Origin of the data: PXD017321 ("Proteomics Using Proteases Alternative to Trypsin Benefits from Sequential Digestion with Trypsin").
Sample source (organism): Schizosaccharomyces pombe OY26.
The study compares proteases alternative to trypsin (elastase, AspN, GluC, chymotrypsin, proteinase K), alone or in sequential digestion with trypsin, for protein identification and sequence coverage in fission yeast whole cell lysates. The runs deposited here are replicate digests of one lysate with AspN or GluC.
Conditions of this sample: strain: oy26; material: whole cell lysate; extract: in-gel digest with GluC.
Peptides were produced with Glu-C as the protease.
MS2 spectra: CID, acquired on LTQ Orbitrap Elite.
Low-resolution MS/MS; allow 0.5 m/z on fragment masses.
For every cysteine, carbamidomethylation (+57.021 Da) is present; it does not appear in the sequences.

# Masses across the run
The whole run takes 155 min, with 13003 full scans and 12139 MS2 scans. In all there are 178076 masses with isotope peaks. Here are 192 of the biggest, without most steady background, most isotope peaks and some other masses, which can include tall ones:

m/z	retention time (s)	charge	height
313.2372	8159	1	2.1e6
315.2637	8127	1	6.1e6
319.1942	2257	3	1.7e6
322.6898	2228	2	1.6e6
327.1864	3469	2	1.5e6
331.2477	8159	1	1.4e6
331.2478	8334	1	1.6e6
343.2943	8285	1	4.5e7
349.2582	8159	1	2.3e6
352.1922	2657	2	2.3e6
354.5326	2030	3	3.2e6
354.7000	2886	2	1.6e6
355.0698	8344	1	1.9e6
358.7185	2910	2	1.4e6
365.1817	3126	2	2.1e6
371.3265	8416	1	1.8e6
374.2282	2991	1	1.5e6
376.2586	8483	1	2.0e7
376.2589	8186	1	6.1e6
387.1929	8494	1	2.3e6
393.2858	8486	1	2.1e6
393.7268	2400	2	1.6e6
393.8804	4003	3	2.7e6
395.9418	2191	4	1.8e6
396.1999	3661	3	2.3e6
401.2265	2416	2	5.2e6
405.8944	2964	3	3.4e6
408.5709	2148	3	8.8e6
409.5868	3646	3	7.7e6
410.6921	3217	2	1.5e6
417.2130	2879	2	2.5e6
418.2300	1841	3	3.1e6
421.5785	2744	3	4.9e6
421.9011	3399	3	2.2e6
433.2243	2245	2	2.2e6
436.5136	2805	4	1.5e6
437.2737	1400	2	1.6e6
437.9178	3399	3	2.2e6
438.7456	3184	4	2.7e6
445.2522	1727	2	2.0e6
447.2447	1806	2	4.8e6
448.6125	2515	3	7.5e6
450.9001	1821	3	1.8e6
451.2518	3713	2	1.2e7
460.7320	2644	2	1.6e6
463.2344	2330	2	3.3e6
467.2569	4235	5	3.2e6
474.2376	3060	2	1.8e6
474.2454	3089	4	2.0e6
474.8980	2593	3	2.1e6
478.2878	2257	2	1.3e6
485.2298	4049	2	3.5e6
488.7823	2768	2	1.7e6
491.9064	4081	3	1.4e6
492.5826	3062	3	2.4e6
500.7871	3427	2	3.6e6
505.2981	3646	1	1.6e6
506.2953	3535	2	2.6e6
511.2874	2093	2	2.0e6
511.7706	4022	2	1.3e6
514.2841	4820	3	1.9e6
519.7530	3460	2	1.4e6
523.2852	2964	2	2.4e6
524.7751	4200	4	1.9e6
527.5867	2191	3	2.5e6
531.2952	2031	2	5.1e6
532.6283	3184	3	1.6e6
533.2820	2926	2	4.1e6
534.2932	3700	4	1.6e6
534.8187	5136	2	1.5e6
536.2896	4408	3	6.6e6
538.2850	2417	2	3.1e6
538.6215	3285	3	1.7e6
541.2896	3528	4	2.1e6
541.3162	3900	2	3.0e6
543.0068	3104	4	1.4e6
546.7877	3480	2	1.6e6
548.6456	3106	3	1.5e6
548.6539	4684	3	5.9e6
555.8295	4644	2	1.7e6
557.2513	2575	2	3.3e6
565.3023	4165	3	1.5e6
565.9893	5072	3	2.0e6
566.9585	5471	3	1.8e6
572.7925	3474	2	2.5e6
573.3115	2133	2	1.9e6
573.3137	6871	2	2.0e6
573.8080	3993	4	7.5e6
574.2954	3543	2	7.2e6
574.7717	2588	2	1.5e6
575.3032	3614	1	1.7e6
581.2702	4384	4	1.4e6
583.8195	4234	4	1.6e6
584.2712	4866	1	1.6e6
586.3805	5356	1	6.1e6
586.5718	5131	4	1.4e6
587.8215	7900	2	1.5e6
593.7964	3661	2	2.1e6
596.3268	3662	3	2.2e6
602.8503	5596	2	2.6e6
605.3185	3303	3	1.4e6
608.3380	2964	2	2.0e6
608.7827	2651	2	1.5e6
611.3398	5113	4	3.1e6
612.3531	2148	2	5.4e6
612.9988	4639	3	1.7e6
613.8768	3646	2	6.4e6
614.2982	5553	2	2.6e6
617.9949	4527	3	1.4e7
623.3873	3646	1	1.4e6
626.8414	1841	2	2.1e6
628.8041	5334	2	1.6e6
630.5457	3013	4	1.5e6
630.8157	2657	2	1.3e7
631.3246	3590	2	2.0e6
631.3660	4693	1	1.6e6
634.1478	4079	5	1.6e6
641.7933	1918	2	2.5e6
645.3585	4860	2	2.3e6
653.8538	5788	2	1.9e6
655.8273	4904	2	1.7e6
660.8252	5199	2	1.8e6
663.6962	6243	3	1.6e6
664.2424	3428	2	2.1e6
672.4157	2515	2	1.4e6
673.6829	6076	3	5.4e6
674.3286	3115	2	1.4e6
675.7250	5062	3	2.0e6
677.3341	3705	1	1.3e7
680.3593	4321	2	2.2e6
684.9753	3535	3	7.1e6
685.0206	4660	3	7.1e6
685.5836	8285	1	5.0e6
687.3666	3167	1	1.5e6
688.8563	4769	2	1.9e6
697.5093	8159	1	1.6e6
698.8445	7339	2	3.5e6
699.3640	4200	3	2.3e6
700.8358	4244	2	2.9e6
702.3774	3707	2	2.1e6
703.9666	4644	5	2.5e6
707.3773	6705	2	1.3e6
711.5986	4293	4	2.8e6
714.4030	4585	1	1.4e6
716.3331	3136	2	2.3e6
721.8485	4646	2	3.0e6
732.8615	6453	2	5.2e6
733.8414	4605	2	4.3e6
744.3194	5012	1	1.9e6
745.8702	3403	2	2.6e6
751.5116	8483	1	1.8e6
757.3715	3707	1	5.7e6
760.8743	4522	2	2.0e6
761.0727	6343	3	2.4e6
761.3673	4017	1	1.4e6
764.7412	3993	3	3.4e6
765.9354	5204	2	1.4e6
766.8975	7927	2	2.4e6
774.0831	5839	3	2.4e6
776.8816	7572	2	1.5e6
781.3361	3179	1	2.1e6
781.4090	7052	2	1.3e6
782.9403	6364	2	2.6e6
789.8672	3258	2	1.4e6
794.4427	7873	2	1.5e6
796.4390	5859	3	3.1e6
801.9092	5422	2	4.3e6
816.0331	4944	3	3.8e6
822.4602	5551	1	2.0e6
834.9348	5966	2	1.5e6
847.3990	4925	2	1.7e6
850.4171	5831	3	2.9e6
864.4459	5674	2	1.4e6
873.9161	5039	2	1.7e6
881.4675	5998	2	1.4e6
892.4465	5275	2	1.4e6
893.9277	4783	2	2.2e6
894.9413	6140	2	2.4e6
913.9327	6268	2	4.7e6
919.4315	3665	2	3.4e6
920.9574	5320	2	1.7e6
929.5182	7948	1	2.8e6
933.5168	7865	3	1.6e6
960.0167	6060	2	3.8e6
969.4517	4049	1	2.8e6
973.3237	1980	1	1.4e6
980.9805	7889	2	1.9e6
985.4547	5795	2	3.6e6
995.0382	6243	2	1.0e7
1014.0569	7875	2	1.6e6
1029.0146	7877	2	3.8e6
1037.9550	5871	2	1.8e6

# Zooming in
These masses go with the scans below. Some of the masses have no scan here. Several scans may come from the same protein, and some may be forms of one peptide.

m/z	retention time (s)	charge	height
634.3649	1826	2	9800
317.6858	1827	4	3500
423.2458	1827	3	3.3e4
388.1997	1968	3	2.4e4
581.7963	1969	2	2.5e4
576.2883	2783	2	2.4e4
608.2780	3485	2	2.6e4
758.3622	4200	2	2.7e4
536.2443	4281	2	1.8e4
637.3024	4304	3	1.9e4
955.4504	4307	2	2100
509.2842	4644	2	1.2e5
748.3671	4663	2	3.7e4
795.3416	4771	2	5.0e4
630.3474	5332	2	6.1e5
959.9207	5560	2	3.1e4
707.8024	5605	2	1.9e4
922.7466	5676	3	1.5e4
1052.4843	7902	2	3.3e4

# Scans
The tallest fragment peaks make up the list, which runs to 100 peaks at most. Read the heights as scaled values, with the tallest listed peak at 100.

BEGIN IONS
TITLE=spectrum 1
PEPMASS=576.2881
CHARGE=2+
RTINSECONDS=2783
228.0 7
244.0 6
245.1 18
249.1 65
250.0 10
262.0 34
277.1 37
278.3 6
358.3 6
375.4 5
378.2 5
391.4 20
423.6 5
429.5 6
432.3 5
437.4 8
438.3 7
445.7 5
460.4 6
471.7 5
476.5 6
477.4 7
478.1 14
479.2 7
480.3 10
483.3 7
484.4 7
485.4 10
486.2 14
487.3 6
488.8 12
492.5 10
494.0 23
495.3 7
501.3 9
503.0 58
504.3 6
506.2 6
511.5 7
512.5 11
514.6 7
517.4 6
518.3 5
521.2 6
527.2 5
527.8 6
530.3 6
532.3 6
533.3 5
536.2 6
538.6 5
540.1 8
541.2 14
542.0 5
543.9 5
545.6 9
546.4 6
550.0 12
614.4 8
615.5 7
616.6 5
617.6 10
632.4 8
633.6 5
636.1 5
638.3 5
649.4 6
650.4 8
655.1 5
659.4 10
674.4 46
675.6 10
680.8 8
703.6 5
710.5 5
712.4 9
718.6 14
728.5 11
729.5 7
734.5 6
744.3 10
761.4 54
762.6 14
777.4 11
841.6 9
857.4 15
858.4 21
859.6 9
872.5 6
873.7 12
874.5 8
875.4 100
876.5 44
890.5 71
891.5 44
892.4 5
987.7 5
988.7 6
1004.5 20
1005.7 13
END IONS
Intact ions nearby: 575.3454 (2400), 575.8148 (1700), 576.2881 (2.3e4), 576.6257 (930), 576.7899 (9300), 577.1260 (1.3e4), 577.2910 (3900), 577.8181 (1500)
Sequences that fit:
1. YLNSGNKINE, probability 0.99
Ion assignments: 262.0 = y2, 674.4 = y6, 761.4 = y7, 875.4 = y8, 277.1 = b2, 478.1 = b4, 649.4 = b6, 777.4 = b7, 890.5 = b8, 1004.5 = b9, 245.1 = y2-NH3, 486.2 = y4-NH3, 744.3 = y7-NH3, 857.4 = y8-H2O, 858.4 = y8-NH3, 872.5 = b8-H2O, 249.1 = a2, 487.3 = y4-NH3 isotope, 859.6 = y8-NH3 isotope, 876.5 = y8 isotope, 891.5 = b8 isotope, 1005.7 = b9 isotope

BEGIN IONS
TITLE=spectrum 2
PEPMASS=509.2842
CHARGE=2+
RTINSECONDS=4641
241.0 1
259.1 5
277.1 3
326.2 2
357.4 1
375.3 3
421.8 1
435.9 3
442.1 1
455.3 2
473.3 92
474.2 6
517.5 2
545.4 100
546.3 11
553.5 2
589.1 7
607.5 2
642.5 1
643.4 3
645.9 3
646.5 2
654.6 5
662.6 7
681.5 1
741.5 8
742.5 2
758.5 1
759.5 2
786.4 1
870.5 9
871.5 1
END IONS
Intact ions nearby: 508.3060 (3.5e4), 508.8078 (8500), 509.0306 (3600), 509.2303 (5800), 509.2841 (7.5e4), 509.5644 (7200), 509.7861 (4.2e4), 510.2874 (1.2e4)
Sequences that fit:
1. KFVGIPVEE, probability 0.99
Ion assignments: 277.1 = y2, 473.3 = y4, 643.4 = y6, 375.3 = b3, 545.4 = b5, 642.5 = b6, 741.5 = b7, 870.5 = b8, 435.9 = b8^2+, 455.3 = y4-H2O, 474.2 = y4 isotope, 546.3 = b5 isotope

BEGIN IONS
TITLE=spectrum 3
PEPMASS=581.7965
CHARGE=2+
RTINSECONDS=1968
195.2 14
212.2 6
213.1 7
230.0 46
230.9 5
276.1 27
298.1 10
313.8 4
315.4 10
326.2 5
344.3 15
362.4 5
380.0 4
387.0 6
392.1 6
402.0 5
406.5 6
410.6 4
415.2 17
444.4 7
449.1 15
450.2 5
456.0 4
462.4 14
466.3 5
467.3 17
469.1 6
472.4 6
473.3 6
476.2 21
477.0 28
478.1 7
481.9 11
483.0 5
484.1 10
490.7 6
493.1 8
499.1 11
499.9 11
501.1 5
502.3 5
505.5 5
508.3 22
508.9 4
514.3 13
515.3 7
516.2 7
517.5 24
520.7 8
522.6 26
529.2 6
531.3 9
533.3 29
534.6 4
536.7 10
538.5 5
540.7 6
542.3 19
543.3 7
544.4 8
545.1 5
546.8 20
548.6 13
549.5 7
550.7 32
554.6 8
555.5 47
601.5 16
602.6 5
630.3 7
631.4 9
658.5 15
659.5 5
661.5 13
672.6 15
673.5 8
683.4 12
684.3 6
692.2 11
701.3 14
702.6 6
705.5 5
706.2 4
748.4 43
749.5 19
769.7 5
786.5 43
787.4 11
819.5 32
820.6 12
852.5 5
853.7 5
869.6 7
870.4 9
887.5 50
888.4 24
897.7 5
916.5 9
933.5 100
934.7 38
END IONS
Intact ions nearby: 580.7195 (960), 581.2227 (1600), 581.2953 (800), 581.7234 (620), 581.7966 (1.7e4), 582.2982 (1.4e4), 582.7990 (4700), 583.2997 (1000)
Sequences that fit:
1. TQNASKAWKE, probability 0.99
Ion assignments: 276.1 = y2, 533.3 = y4, 661.5 = y5, 748.4 = y6, 819.5 = y7, 933.5 = y8, 467.3 = y8^2+, 531.3 = y9^2+, 230.0 = b2, 344.3 = b3, 415.2 = b4, 502.3 = b5, 630.3 = b6, 701.3 = b7, 887.5 = b8, 916.5 = y8-NH3, 212.2 = b2-H2O, 213.1 = b2-NH3, 326.2 = b3-H2O, 484.1 = b5-H2O, 683.4 = b7-H2O, 870.4 = b8-NH3, 749.5 = y6 isotope, 820.6 = y7 isotope, 888.4 = b8 isotope

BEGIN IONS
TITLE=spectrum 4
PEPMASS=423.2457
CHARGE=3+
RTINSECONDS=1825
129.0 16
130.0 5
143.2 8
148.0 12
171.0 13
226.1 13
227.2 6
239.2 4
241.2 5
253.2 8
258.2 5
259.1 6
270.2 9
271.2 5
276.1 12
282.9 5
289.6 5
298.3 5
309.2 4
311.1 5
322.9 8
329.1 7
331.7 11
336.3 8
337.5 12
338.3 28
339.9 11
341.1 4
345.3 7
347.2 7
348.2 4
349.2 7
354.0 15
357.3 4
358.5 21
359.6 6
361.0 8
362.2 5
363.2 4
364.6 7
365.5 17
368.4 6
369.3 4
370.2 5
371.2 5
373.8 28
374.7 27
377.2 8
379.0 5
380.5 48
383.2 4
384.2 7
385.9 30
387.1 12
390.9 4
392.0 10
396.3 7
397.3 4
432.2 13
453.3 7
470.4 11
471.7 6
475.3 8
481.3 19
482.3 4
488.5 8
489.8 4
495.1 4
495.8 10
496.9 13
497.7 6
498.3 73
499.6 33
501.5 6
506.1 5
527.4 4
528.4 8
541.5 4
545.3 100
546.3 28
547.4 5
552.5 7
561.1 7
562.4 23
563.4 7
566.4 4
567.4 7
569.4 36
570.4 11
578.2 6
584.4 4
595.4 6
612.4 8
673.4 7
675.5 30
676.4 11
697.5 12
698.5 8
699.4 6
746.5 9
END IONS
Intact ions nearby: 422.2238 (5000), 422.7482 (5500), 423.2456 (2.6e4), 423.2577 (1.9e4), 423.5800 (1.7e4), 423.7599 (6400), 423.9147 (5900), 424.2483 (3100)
Sequences that fit:
1. LRNNPKLRQE, probability 0.99
Ion assignments: 148.0 = y1, 276.1 = y2, 432.2 = y3, 545.3 = y4, 673.4 = y5, 337.5 = y5^2+, 385.9 = y6^2+, 499.6 = y8^2+, 270.2 = b2, 384.2 = b3, 498.3 = b4, 595.4 = b5, 496.9 = b8^2+, 528.4 = y4-NH3, 481.3 = b4-NH3, 482.3 = b4-NH3 isotope, 546.3 = y4 isotope

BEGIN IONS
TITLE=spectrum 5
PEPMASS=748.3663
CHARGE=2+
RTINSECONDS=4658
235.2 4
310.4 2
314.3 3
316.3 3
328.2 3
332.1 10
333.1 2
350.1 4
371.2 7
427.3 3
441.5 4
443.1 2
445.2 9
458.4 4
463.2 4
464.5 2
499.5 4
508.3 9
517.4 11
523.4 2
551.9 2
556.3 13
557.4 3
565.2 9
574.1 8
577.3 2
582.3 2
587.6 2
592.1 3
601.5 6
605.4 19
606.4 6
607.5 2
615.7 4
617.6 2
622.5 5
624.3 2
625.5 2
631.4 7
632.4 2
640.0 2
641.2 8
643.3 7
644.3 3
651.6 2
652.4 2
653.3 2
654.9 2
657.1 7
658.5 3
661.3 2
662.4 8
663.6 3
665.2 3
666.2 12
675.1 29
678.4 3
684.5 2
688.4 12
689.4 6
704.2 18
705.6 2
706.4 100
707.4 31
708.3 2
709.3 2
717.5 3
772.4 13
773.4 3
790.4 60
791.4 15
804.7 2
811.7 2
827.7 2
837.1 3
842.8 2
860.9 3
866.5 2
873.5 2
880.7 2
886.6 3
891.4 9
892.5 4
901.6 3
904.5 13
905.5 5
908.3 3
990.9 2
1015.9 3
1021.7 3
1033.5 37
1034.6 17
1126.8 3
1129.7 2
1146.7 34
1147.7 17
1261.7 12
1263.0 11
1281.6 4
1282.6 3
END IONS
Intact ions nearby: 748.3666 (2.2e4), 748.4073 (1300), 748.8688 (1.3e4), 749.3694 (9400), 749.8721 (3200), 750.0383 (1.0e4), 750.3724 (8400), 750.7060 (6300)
Sequences that fit:
1. TLRSFTPTEIDSE, probability 0.99
Ion assignments: 235.2 = y2, 350.1 = y3, 463.2 = y4, 592.1 = y5, 790.4 = y7, 891.4 = y8, 1281.6 = y11, 641.2 = y11^2+, 371.2 = b3, 458.4 = b4, 605.4 = b5, 706.4 = b6, 904.5 = b8, 1033.5 = b9, 517.4 = b9^2+, 1146.7 = b10, 1261.7 = b11, 675.1 = b12^2+, 332.1 = y3-H2O, 445.2 = y4-H2O, 772.4 = y7-H2O, 688.4 = b6-H2O, 577.3 = a5, 678.4 = a6, 574.1 = b10^2+ or y5-H2O, 606.4 = b5 isotope, 707.4 = b6 isotope, 773.4 = y7-H2O isotope, 791.4 = y7 isotope, 892.5 = y8 isotope, 905.5 = b8 isotope, 1034.6 = b9 isotope, 1147.7 = b10 isotope, 1282.6 = y11 isotope

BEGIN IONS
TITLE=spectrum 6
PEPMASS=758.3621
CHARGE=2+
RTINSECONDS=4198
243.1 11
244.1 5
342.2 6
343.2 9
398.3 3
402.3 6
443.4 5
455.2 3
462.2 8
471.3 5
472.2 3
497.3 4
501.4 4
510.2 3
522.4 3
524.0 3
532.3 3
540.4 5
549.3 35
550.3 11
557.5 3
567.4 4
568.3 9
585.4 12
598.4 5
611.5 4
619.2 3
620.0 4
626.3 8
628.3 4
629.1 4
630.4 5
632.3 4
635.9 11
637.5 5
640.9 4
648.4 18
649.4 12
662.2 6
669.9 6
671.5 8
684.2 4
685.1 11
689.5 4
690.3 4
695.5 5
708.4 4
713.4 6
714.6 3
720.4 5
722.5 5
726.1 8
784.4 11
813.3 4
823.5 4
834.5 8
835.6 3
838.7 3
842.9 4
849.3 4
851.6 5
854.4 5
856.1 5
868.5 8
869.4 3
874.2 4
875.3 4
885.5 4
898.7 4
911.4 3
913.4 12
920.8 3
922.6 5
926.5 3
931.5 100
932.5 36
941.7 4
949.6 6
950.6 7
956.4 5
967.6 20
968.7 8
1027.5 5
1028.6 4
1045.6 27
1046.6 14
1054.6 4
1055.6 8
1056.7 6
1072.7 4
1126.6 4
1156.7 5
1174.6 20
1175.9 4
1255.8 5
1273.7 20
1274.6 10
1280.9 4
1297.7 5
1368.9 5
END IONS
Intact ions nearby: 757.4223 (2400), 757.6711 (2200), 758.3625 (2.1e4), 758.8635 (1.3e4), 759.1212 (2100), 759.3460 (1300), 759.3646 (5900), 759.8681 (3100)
Sequences that fit:
1. IEVENPADVSKDAE, probability 0.99
Ion assignments: 462.2 = y4, 549.3 = y5, 648.4 = y6, 834.5 = y8, 931.5 = y9, 1045.6 = y10, 1174.6 = y11, 1273.7 = y12, 243.1 = b2, 342.2 = b3, 471.3 = b4, 585.4 = b5, 868.5 = b8, 967.6 = b9, 1054.6 = b10, 1297.7 = b12, 685.1 = b13^2+, 532.3 = y5-NH3, 630.4 = y6-H2O, 913.4 = y9-H2O, 1027.5 = y10-H2O, 567.4 = b5-H2O, 568.3 = b5-NH3, 949.6 = b9-H2O, 950.6 = b9-NH3, 443.4 = a4, 550.3 = y5 isotope, 835.6 = y8 isotope, 869.4 = b8 isotope, 932.5 = y9 isotope, 968.7 = b9 isotope, 1028.6 = y10-H2O isotope, 1046.6 = y10 isotope, 1274.6 = y12 isotope

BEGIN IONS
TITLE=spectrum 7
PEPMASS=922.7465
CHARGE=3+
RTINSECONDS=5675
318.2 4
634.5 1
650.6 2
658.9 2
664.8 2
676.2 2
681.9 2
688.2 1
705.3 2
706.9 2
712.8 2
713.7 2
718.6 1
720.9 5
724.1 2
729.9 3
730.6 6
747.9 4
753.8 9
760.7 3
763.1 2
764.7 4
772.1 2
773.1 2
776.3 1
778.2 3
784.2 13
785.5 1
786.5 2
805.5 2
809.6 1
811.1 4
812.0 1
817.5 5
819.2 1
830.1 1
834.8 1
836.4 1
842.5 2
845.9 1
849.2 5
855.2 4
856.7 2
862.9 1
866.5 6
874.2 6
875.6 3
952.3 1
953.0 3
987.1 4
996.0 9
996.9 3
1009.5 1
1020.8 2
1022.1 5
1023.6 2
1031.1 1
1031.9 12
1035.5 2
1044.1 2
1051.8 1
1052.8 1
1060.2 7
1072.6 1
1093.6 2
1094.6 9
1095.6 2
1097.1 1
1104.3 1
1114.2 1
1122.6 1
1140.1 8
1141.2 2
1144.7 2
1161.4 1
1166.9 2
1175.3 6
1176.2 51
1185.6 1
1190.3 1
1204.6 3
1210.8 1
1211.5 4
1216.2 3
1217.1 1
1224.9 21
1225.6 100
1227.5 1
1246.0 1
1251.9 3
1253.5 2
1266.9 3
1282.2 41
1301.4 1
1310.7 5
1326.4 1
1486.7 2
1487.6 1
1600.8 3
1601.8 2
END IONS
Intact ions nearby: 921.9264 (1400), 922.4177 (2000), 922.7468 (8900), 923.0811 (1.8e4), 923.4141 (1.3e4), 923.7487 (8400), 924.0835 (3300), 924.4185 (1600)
Sequences that fit:
1. YTCDADARRAFISGFDGSAGCAVIGE, probability 0.99
Ion assignments: 318.2 = y3, 705.3 = y7, 1251.9 = y24^2+, 720.9 = b12^2+, 764.7 = b13^2+, 866.5 = b15^2+, 996.0 = b18^2+, 1031.9 = b19^2+, 1060.2 = b20^2+, 1140.1 = b21^2+, 1224.9 = b23^2+, 987.1 = b18-H2O^2+, 784.2 = b22^3+ or b14-H2O^2+

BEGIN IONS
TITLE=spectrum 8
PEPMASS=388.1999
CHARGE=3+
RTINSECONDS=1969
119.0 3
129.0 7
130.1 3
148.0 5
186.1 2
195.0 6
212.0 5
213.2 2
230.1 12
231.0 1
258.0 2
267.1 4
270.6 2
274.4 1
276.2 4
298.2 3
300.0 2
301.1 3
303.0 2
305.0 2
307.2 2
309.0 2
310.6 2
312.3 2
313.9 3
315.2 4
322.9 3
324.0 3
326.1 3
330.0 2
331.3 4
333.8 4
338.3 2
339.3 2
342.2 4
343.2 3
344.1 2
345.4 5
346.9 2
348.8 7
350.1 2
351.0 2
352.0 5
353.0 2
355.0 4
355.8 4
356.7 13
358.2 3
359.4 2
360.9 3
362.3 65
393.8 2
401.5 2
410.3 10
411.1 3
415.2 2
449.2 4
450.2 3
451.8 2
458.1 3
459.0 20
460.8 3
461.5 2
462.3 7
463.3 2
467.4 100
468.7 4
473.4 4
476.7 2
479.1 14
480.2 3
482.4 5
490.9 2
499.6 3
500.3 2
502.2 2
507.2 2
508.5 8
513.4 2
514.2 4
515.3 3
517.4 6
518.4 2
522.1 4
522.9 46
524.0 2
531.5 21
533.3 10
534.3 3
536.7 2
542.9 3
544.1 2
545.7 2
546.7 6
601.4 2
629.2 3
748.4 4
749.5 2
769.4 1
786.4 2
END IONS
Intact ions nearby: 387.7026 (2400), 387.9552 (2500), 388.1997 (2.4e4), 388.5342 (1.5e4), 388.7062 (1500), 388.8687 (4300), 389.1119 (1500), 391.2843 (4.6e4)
Same neutral mass as scan 3, at another charge and at about the same time. The peaks in common include scan 3's b2, b4, y2, y4, y6, y8^2+ and y9^2+.
Sequences that fit:
1. TQNASKAWKE, probability 0.99
Ion assignments: 276.2 = y2, 462.3 = y3, 533.3 = y4, 748.4 = y6, 410.3 = y7^2+, 467.4 = y8^2+, 531.5 = y9^2+, 230.1 = b2, 415.2 = b4, 508.5 = b9^2+, 463.3 = y3 isotope, 534.3 = y4 isotope, 749.5 = y6 isotope

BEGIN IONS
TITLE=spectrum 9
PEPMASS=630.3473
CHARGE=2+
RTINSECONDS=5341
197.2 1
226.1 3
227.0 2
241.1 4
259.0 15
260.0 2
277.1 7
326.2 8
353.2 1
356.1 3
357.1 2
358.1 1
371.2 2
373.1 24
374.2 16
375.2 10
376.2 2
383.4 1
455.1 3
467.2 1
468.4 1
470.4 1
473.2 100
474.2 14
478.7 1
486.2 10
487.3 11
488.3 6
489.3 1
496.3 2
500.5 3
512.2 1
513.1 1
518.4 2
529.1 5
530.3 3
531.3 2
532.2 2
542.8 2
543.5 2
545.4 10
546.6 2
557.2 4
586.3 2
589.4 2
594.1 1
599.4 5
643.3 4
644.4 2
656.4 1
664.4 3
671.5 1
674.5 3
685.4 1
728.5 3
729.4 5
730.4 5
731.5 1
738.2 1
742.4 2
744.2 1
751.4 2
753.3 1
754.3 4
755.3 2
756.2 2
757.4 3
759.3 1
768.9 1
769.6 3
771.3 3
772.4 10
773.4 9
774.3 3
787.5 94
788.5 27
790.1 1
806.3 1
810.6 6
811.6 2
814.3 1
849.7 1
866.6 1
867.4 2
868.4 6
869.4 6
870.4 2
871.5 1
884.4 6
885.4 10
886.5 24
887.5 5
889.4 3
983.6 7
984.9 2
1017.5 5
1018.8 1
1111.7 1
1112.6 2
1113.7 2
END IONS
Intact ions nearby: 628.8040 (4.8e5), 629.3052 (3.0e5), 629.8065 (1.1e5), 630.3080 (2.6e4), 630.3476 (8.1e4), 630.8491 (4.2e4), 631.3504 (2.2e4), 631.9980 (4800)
Relative to scan 2, the neutral mass is about 242.13 Da heavier. Recurring here: scan 2's y2, y4 and y6. Shifted by that mass: that scan's b5 to 787.5 (b7 here), b6 to 884.4 (b8 here), b7 to 983.6 (b9 here).
Sequences that fit:
1. LEKFVGIPVEE, probability 0.99
Ion assignments: 277.1 = y2, 376.2 = y3, 473.2 = y4, 586.3 = y5, 643.3 = y6, 889.4 = y8, 1017.5 = y9, 674.5 = b6, 787.5 = b7, 884.4 = b8, 983.6 = b9, 259.0 = y2-H2O, 455.1 = y4-H2O, 599.4 = b5-H2O, 867.4 = b8-NH3, 474.2 = y4 isotope, 644.4 = y6 isotope, 788.5 = b7 isotope

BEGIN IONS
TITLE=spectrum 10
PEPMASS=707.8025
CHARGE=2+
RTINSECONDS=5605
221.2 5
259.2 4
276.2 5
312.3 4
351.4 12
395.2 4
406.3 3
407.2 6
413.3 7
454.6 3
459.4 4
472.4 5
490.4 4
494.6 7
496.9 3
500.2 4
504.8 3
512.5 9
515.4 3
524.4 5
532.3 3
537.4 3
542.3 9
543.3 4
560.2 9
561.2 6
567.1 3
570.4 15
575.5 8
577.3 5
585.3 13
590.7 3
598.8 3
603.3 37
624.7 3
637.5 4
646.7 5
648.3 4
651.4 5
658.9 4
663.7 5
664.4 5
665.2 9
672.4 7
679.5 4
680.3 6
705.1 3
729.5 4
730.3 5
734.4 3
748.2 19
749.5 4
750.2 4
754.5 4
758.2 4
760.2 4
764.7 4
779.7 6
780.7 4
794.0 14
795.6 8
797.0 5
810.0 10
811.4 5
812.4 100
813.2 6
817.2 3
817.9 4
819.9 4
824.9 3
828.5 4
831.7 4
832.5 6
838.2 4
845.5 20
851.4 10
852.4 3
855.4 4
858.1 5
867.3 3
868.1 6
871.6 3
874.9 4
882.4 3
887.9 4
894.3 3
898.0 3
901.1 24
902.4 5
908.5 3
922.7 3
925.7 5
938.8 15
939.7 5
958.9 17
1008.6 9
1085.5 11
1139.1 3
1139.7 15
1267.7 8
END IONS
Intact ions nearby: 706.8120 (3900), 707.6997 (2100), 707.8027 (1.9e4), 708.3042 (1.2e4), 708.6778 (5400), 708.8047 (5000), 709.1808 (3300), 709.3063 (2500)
Sequences that fit:
1. SLECINQYMQE, probability 0.99
Ion assignments: 276.2 = y2, 570.4 = y4, 812.4 = y6, 1085.5 = y8, 490.4 = b4, 603.3 = b5, 845.5 = b7, 1008.6 = b8, 1139.7 = b9, 1267.7 = b10, 259.2 = y2-NH3, 908.5 = y7-NH3, 312.3 = b3-H2O, 472.4 = b4-H2O, 585.3 = b5-H2O, 828.5 = b7-NH3, 813.2 = y6 isotope

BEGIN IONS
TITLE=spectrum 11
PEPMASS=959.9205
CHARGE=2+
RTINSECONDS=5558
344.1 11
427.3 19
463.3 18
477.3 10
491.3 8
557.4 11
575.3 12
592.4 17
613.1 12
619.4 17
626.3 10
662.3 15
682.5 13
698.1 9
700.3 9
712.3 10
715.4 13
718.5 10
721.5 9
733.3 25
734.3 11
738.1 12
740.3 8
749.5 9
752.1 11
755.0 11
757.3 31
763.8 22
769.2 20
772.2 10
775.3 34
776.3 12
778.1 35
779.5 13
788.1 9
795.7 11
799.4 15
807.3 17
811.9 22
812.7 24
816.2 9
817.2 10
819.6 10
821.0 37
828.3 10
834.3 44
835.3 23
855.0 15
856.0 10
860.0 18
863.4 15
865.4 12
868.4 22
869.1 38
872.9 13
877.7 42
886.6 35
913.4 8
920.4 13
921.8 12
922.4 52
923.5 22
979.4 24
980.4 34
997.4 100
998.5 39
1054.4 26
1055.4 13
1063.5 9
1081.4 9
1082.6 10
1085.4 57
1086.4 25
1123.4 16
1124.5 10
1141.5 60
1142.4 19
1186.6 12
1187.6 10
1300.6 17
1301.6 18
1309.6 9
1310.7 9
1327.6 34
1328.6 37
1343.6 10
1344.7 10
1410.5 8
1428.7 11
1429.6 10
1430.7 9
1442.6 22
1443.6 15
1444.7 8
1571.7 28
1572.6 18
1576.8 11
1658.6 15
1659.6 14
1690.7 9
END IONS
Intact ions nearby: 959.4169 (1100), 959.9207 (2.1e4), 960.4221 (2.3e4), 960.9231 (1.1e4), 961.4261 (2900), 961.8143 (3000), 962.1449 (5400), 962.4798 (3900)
Sequences that fit:
1. VEDFKNTYGSWDESLE, probability 0.99
Ion assignments: 477.3 = y4, 865.4 = y7, 922.4 = y8, 1085.4 = y9, 1186.6 = y10, 1300.6 = y11, 1428.7 = y12, 1690.7 = y14, 344.1 = b3, 491.3 = b4, 619.4 = b5, 733.3 = b6, 834.3 = b7, 997.4 = b8, 1054.4 = b9, 1141.5 = b10, 1327.6 = b11, 1442.6 = b12, 1571.7 = b13, 1658.6 = b14, 886.6 = b15^2+, 715.4 = b6-H2O, 979.4 = b8-H2O, 980.4 = b8-NH3, 1123.4 = b10-H2O, 1309.6 = b11-H2O, 734.3 = b6 isotope, 835.3 = b7 isotope, 923.5 = y8 isotope, 998.5 = b8 isotope, 1055.4 = b9 isotope, 1086.4 = y9 isotope, 1142.4 = b10 isotope, 1187.6 = y10 isotope, 1310.7 = b11-H2O isotope, 1429.6 = y12 isotope, 1443.6 = b12 isotope, 1572.6 = b13 isotope, 1659.6 = b14 isotope

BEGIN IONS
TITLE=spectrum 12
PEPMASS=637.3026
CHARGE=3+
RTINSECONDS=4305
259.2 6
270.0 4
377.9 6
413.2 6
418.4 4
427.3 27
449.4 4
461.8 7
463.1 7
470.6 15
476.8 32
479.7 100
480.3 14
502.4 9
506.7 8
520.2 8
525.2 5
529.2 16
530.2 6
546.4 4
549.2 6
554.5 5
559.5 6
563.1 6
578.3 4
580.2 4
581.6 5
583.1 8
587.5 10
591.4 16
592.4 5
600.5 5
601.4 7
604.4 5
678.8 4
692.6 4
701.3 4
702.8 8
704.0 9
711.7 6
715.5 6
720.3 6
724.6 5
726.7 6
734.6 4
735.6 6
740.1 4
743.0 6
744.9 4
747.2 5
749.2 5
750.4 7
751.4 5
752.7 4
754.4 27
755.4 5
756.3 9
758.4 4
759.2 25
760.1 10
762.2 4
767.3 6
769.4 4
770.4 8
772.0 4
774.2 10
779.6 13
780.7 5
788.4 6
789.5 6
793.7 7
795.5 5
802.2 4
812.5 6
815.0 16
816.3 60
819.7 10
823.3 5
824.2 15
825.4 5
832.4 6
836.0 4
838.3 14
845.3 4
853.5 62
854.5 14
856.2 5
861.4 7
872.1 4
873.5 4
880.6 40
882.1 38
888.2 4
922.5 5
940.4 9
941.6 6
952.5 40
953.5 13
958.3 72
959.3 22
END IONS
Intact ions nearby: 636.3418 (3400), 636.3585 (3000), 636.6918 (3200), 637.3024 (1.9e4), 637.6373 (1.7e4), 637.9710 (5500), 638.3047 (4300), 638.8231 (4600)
Sequences that fit:
1. RGYTLYVVPSEDAHSSE, probability 0.99
Ion assignments: 774.2 = y7, 958.3 = y9, 479.7 = y9^2+, 529.2 = y10^2+, 591.4 = b5, 754.4 = b6, 853.5 = b7, 427.3 = b7^2+, 952.5 = b8, 476.8 = b8^2+, 838.3 = b15^2+, 882.1 = b16^2+, 756.3 = y7-H2O, 940.4 = y9-H2O, 592.4 = b5 isotope, 755.4 = b6 isotope, 854.5 = b7 isotope, 941.6 = y9-H2O isotope, 953.5 = b8 isotope, 959.3 = y9 isotope

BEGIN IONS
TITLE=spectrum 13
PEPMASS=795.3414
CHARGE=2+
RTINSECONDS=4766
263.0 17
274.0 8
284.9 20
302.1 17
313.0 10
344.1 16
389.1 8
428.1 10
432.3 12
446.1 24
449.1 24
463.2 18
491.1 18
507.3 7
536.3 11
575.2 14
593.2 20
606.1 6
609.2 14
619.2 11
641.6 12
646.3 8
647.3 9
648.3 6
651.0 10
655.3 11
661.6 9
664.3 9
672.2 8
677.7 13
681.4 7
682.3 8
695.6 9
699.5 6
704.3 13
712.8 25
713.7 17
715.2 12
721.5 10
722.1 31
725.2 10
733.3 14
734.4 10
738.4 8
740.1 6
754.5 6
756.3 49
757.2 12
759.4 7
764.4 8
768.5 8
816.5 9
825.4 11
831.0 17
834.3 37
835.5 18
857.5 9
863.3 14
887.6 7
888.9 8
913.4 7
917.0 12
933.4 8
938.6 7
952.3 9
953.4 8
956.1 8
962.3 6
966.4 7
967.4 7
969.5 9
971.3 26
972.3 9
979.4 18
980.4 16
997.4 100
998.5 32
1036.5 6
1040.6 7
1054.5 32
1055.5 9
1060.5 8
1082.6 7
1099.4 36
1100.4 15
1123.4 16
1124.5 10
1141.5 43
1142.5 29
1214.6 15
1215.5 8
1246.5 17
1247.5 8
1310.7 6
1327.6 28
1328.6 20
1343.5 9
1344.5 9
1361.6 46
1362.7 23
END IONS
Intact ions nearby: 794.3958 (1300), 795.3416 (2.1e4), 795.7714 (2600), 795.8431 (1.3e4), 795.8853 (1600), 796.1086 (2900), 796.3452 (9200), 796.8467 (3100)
Compared with scan 11, the neutral mass is about 329.16 Da lighter. The peaks in common include that scan's b4, b5, b6, b7, b8, b9, b10 and b11. Shifted by that mass, divided by the ion's charge: that scan's b15^2+ to 722.1 (b12^2+ here), y8 to 593.2 (y5 here), y9 to 756.3 (y6 here), y11 to 971.3 (y8 here), y12 to 1099.4 (y9 here).
Sequences that fit:
1. VEDFKNTYGSWDE, probability 0.99
Ion assignments: 263.0 = y2, 449.1 = y3, 593.2 = y5, 756.3 = y6, 971.3 = y8, 1099.4 = y9, 1246.5 = y10, 1361.6 = y11, 681.4 = y11^2+, 344.1 = b3, 491.1 = b4, 619.2 = b5, 733.3 = b6, 834.3 = b7, 997.4 = b8, 1054.5 = b9, 1141.5 = b10, 1327.6 = b11, 722.1 = b12^2+, 1343.5 = y11-H2O, 1344.5 = y11-NH3, 672.2 = y11-H2O^2+, 715.2 = b6-H2O, 979.4 = b8-H2O, 1036.5 = b9-H2O, 1123.4 = b10-H2O, 463.2 = a4, 969.5 = a8, 757.2 = y6 isotope, 835.5 = b7 isotope, 972.3 = y8 isotope, 998.5 = b8 isotope, 1055.5 = b9 isotope, 1100.4 = y9 isotope, 1142.5 = b10 isotope, 1247.5 = y10 isotope, 1328.6 = b11 isotope, 1362.7 = y11 isotope

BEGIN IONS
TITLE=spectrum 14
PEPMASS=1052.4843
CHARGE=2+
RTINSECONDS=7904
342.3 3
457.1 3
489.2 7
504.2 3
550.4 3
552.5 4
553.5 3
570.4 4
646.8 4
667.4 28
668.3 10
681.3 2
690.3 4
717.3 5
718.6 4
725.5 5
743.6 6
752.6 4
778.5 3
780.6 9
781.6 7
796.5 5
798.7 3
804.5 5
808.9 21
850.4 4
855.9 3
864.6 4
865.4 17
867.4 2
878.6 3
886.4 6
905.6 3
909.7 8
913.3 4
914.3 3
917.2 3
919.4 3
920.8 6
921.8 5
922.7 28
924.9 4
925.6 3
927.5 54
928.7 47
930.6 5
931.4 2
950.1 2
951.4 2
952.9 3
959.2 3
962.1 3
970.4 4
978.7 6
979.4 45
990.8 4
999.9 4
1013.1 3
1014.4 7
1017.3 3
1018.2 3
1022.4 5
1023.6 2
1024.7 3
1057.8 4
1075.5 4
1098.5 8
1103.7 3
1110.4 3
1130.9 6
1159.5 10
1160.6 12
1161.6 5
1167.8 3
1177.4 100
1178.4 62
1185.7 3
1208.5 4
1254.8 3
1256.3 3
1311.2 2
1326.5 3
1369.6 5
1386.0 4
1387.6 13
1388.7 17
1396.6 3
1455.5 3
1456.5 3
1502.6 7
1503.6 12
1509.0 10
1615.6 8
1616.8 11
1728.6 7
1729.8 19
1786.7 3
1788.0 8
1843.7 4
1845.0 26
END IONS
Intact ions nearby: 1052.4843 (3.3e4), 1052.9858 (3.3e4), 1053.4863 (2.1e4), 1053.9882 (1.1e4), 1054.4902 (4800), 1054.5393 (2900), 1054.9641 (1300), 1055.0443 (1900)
Sequences that fit:
1. AFVQEDNDEEPLDLLDIE, probability 0.99
Ion assignments: 489.2 = y4, 717.3 = y6, 927.5 = y8, 1185.7 = y10, 1786.7 = y15, 690.3 = b6, 804.5 = b7, 919.4 = b8, 1177.4 = b10, 1387.6 = b12, 1502.6 = b13, 1615.6 = b14, 1728.6 = b15, 1843.7 = b16, 1396.6 = y12-H2O, 1159.5 = b10-H2O, 1369.6 = b12-H2O, 1178.4 = b10 isotope

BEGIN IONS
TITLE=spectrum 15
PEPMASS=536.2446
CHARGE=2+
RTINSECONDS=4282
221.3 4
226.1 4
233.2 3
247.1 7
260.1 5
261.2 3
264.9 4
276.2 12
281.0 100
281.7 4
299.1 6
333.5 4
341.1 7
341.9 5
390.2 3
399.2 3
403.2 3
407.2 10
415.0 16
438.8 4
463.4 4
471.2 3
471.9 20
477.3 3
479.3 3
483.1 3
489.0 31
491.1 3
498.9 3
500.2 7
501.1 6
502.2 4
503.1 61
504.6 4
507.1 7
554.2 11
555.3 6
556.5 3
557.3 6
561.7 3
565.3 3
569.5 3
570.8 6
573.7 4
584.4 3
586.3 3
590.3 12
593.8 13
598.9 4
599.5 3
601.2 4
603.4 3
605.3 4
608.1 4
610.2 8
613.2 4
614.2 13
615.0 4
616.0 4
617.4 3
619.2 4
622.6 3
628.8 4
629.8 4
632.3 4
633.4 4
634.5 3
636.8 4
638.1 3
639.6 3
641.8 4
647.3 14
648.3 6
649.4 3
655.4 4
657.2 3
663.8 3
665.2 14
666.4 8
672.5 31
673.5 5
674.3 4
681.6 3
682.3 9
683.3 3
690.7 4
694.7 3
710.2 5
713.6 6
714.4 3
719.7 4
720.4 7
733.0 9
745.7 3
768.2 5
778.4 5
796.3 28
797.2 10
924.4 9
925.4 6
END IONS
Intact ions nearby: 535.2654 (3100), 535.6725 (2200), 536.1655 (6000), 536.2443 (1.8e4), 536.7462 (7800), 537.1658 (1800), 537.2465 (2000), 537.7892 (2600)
Sequences that fit:
1. (-17.03)-QYDKFMKE, probability 0.99
Ion assignments: 276.2 = y2, 407.2 = y3, 554.2 = y4, 682.3 = y5, 665.2 = b5, 796.3 = b6, 924.4 = b7, 471.9 = y7-H2O^2+, 500.2 = b4-H2O, 647.3 = b5-H2O, 247.1 = a2, 683.3 = y5 isotope, 797.2 = b6 isotope, 925.4 = b7 isotope

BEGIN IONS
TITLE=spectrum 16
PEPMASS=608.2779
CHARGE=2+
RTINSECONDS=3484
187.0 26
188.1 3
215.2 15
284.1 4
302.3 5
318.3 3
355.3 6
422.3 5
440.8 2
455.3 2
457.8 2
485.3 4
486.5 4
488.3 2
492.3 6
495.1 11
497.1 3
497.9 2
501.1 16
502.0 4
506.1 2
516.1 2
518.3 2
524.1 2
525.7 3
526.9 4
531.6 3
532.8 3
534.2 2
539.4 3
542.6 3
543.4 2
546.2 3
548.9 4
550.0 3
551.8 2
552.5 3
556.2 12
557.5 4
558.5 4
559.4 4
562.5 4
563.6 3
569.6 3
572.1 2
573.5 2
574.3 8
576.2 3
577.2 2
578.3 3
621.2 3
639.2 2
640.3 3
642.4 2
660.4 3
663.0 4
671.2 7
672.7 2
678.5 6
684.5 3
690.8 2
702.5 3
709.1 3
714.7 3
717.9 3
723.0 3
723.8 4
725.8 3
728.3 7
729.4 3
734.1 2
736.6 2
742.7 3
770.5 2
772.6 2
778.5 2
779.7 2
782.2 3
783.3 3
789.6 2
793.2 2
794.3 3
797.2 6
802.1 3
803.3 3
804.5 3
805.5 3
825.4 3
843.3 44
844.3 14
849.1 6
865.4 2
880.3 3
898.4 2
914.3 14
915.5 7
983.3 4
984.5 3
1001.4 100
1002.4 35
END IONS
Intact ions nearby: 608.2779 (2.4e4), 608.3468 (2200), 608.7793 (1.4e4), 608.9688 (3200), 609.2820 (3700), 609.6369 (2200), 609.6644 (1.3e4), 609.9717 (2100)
Sequences that fit: unknown

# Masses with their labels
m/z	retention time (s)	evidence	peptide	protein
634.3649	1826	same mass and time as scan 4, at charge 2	LRNNPKLRQE	cmb1
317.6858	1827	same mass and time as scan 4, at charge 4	LRNNPKLRQE	cmb1
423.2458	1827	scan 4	LRNNPKLRQE	cmb1
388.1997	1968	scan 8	TQNASKAWKE	cmb1
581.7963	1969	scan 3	TQNASKAWKE	cmb1
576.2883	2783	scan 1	YLNSGNKINE	SPAC22G7.01c
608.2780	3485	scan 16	unknown	-
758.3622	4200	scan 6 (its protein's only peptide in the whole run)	IEVENPADVSKDAE	rmt3 (rests on one peptide)
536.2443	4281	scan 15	(-17.03)-QYDKFMKE	cmb1
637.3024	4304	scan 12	RGYTLYVVPSEDAHSSE	SPAC22G7.01c
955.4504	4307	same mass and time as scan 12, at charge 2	RGYTLYVVPSEDAHSSE	SPAC22G7.01c
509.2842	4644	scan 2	KFVGIPVEE	dfr1
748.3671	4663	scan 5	TLRSFTPTEIDSE	cmb1
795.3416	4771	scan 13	VEDFKNTYGSWDE	dfr1
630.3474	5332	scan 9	LEKFVGIPVEE	dfr1
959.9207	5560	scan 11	VEDFKNTYGSWDESLE	dfr1
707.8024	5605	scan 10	SLECINQYMQE	dfr1
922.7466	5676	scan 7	YTCDADARRAFISGFDGSAGCAVIGE	SPAC22G7.01c
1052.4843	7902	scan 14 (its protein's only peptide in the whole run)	AFVQEDNDEEPLDLLDIE	rrp12 (rests on one peptide)

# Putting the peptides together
- Scans 1, 7 and 12: 3 peptides of Uncharacterized peptidase C22G7.01c (SPAC22G7.01c, Q09795). These scans cover residues 19-61 and 332-341 of its 598 residues.
- Scans 2, 9, 10, 11 and 13: 5 peptides of Dihydrofolate reductase (dfr1, P36591). These scans cover residues 78-101 and 415-425 of its 461 residues.
- Scans 3, 4, 5, 8 and 15: 4 peptides of Cytosine-containing mismatch-binding protein 1 (cmb1, Q10241). These scans cover residues 87-99, 137-146, 160-169 and 188-195 of its 199 residues.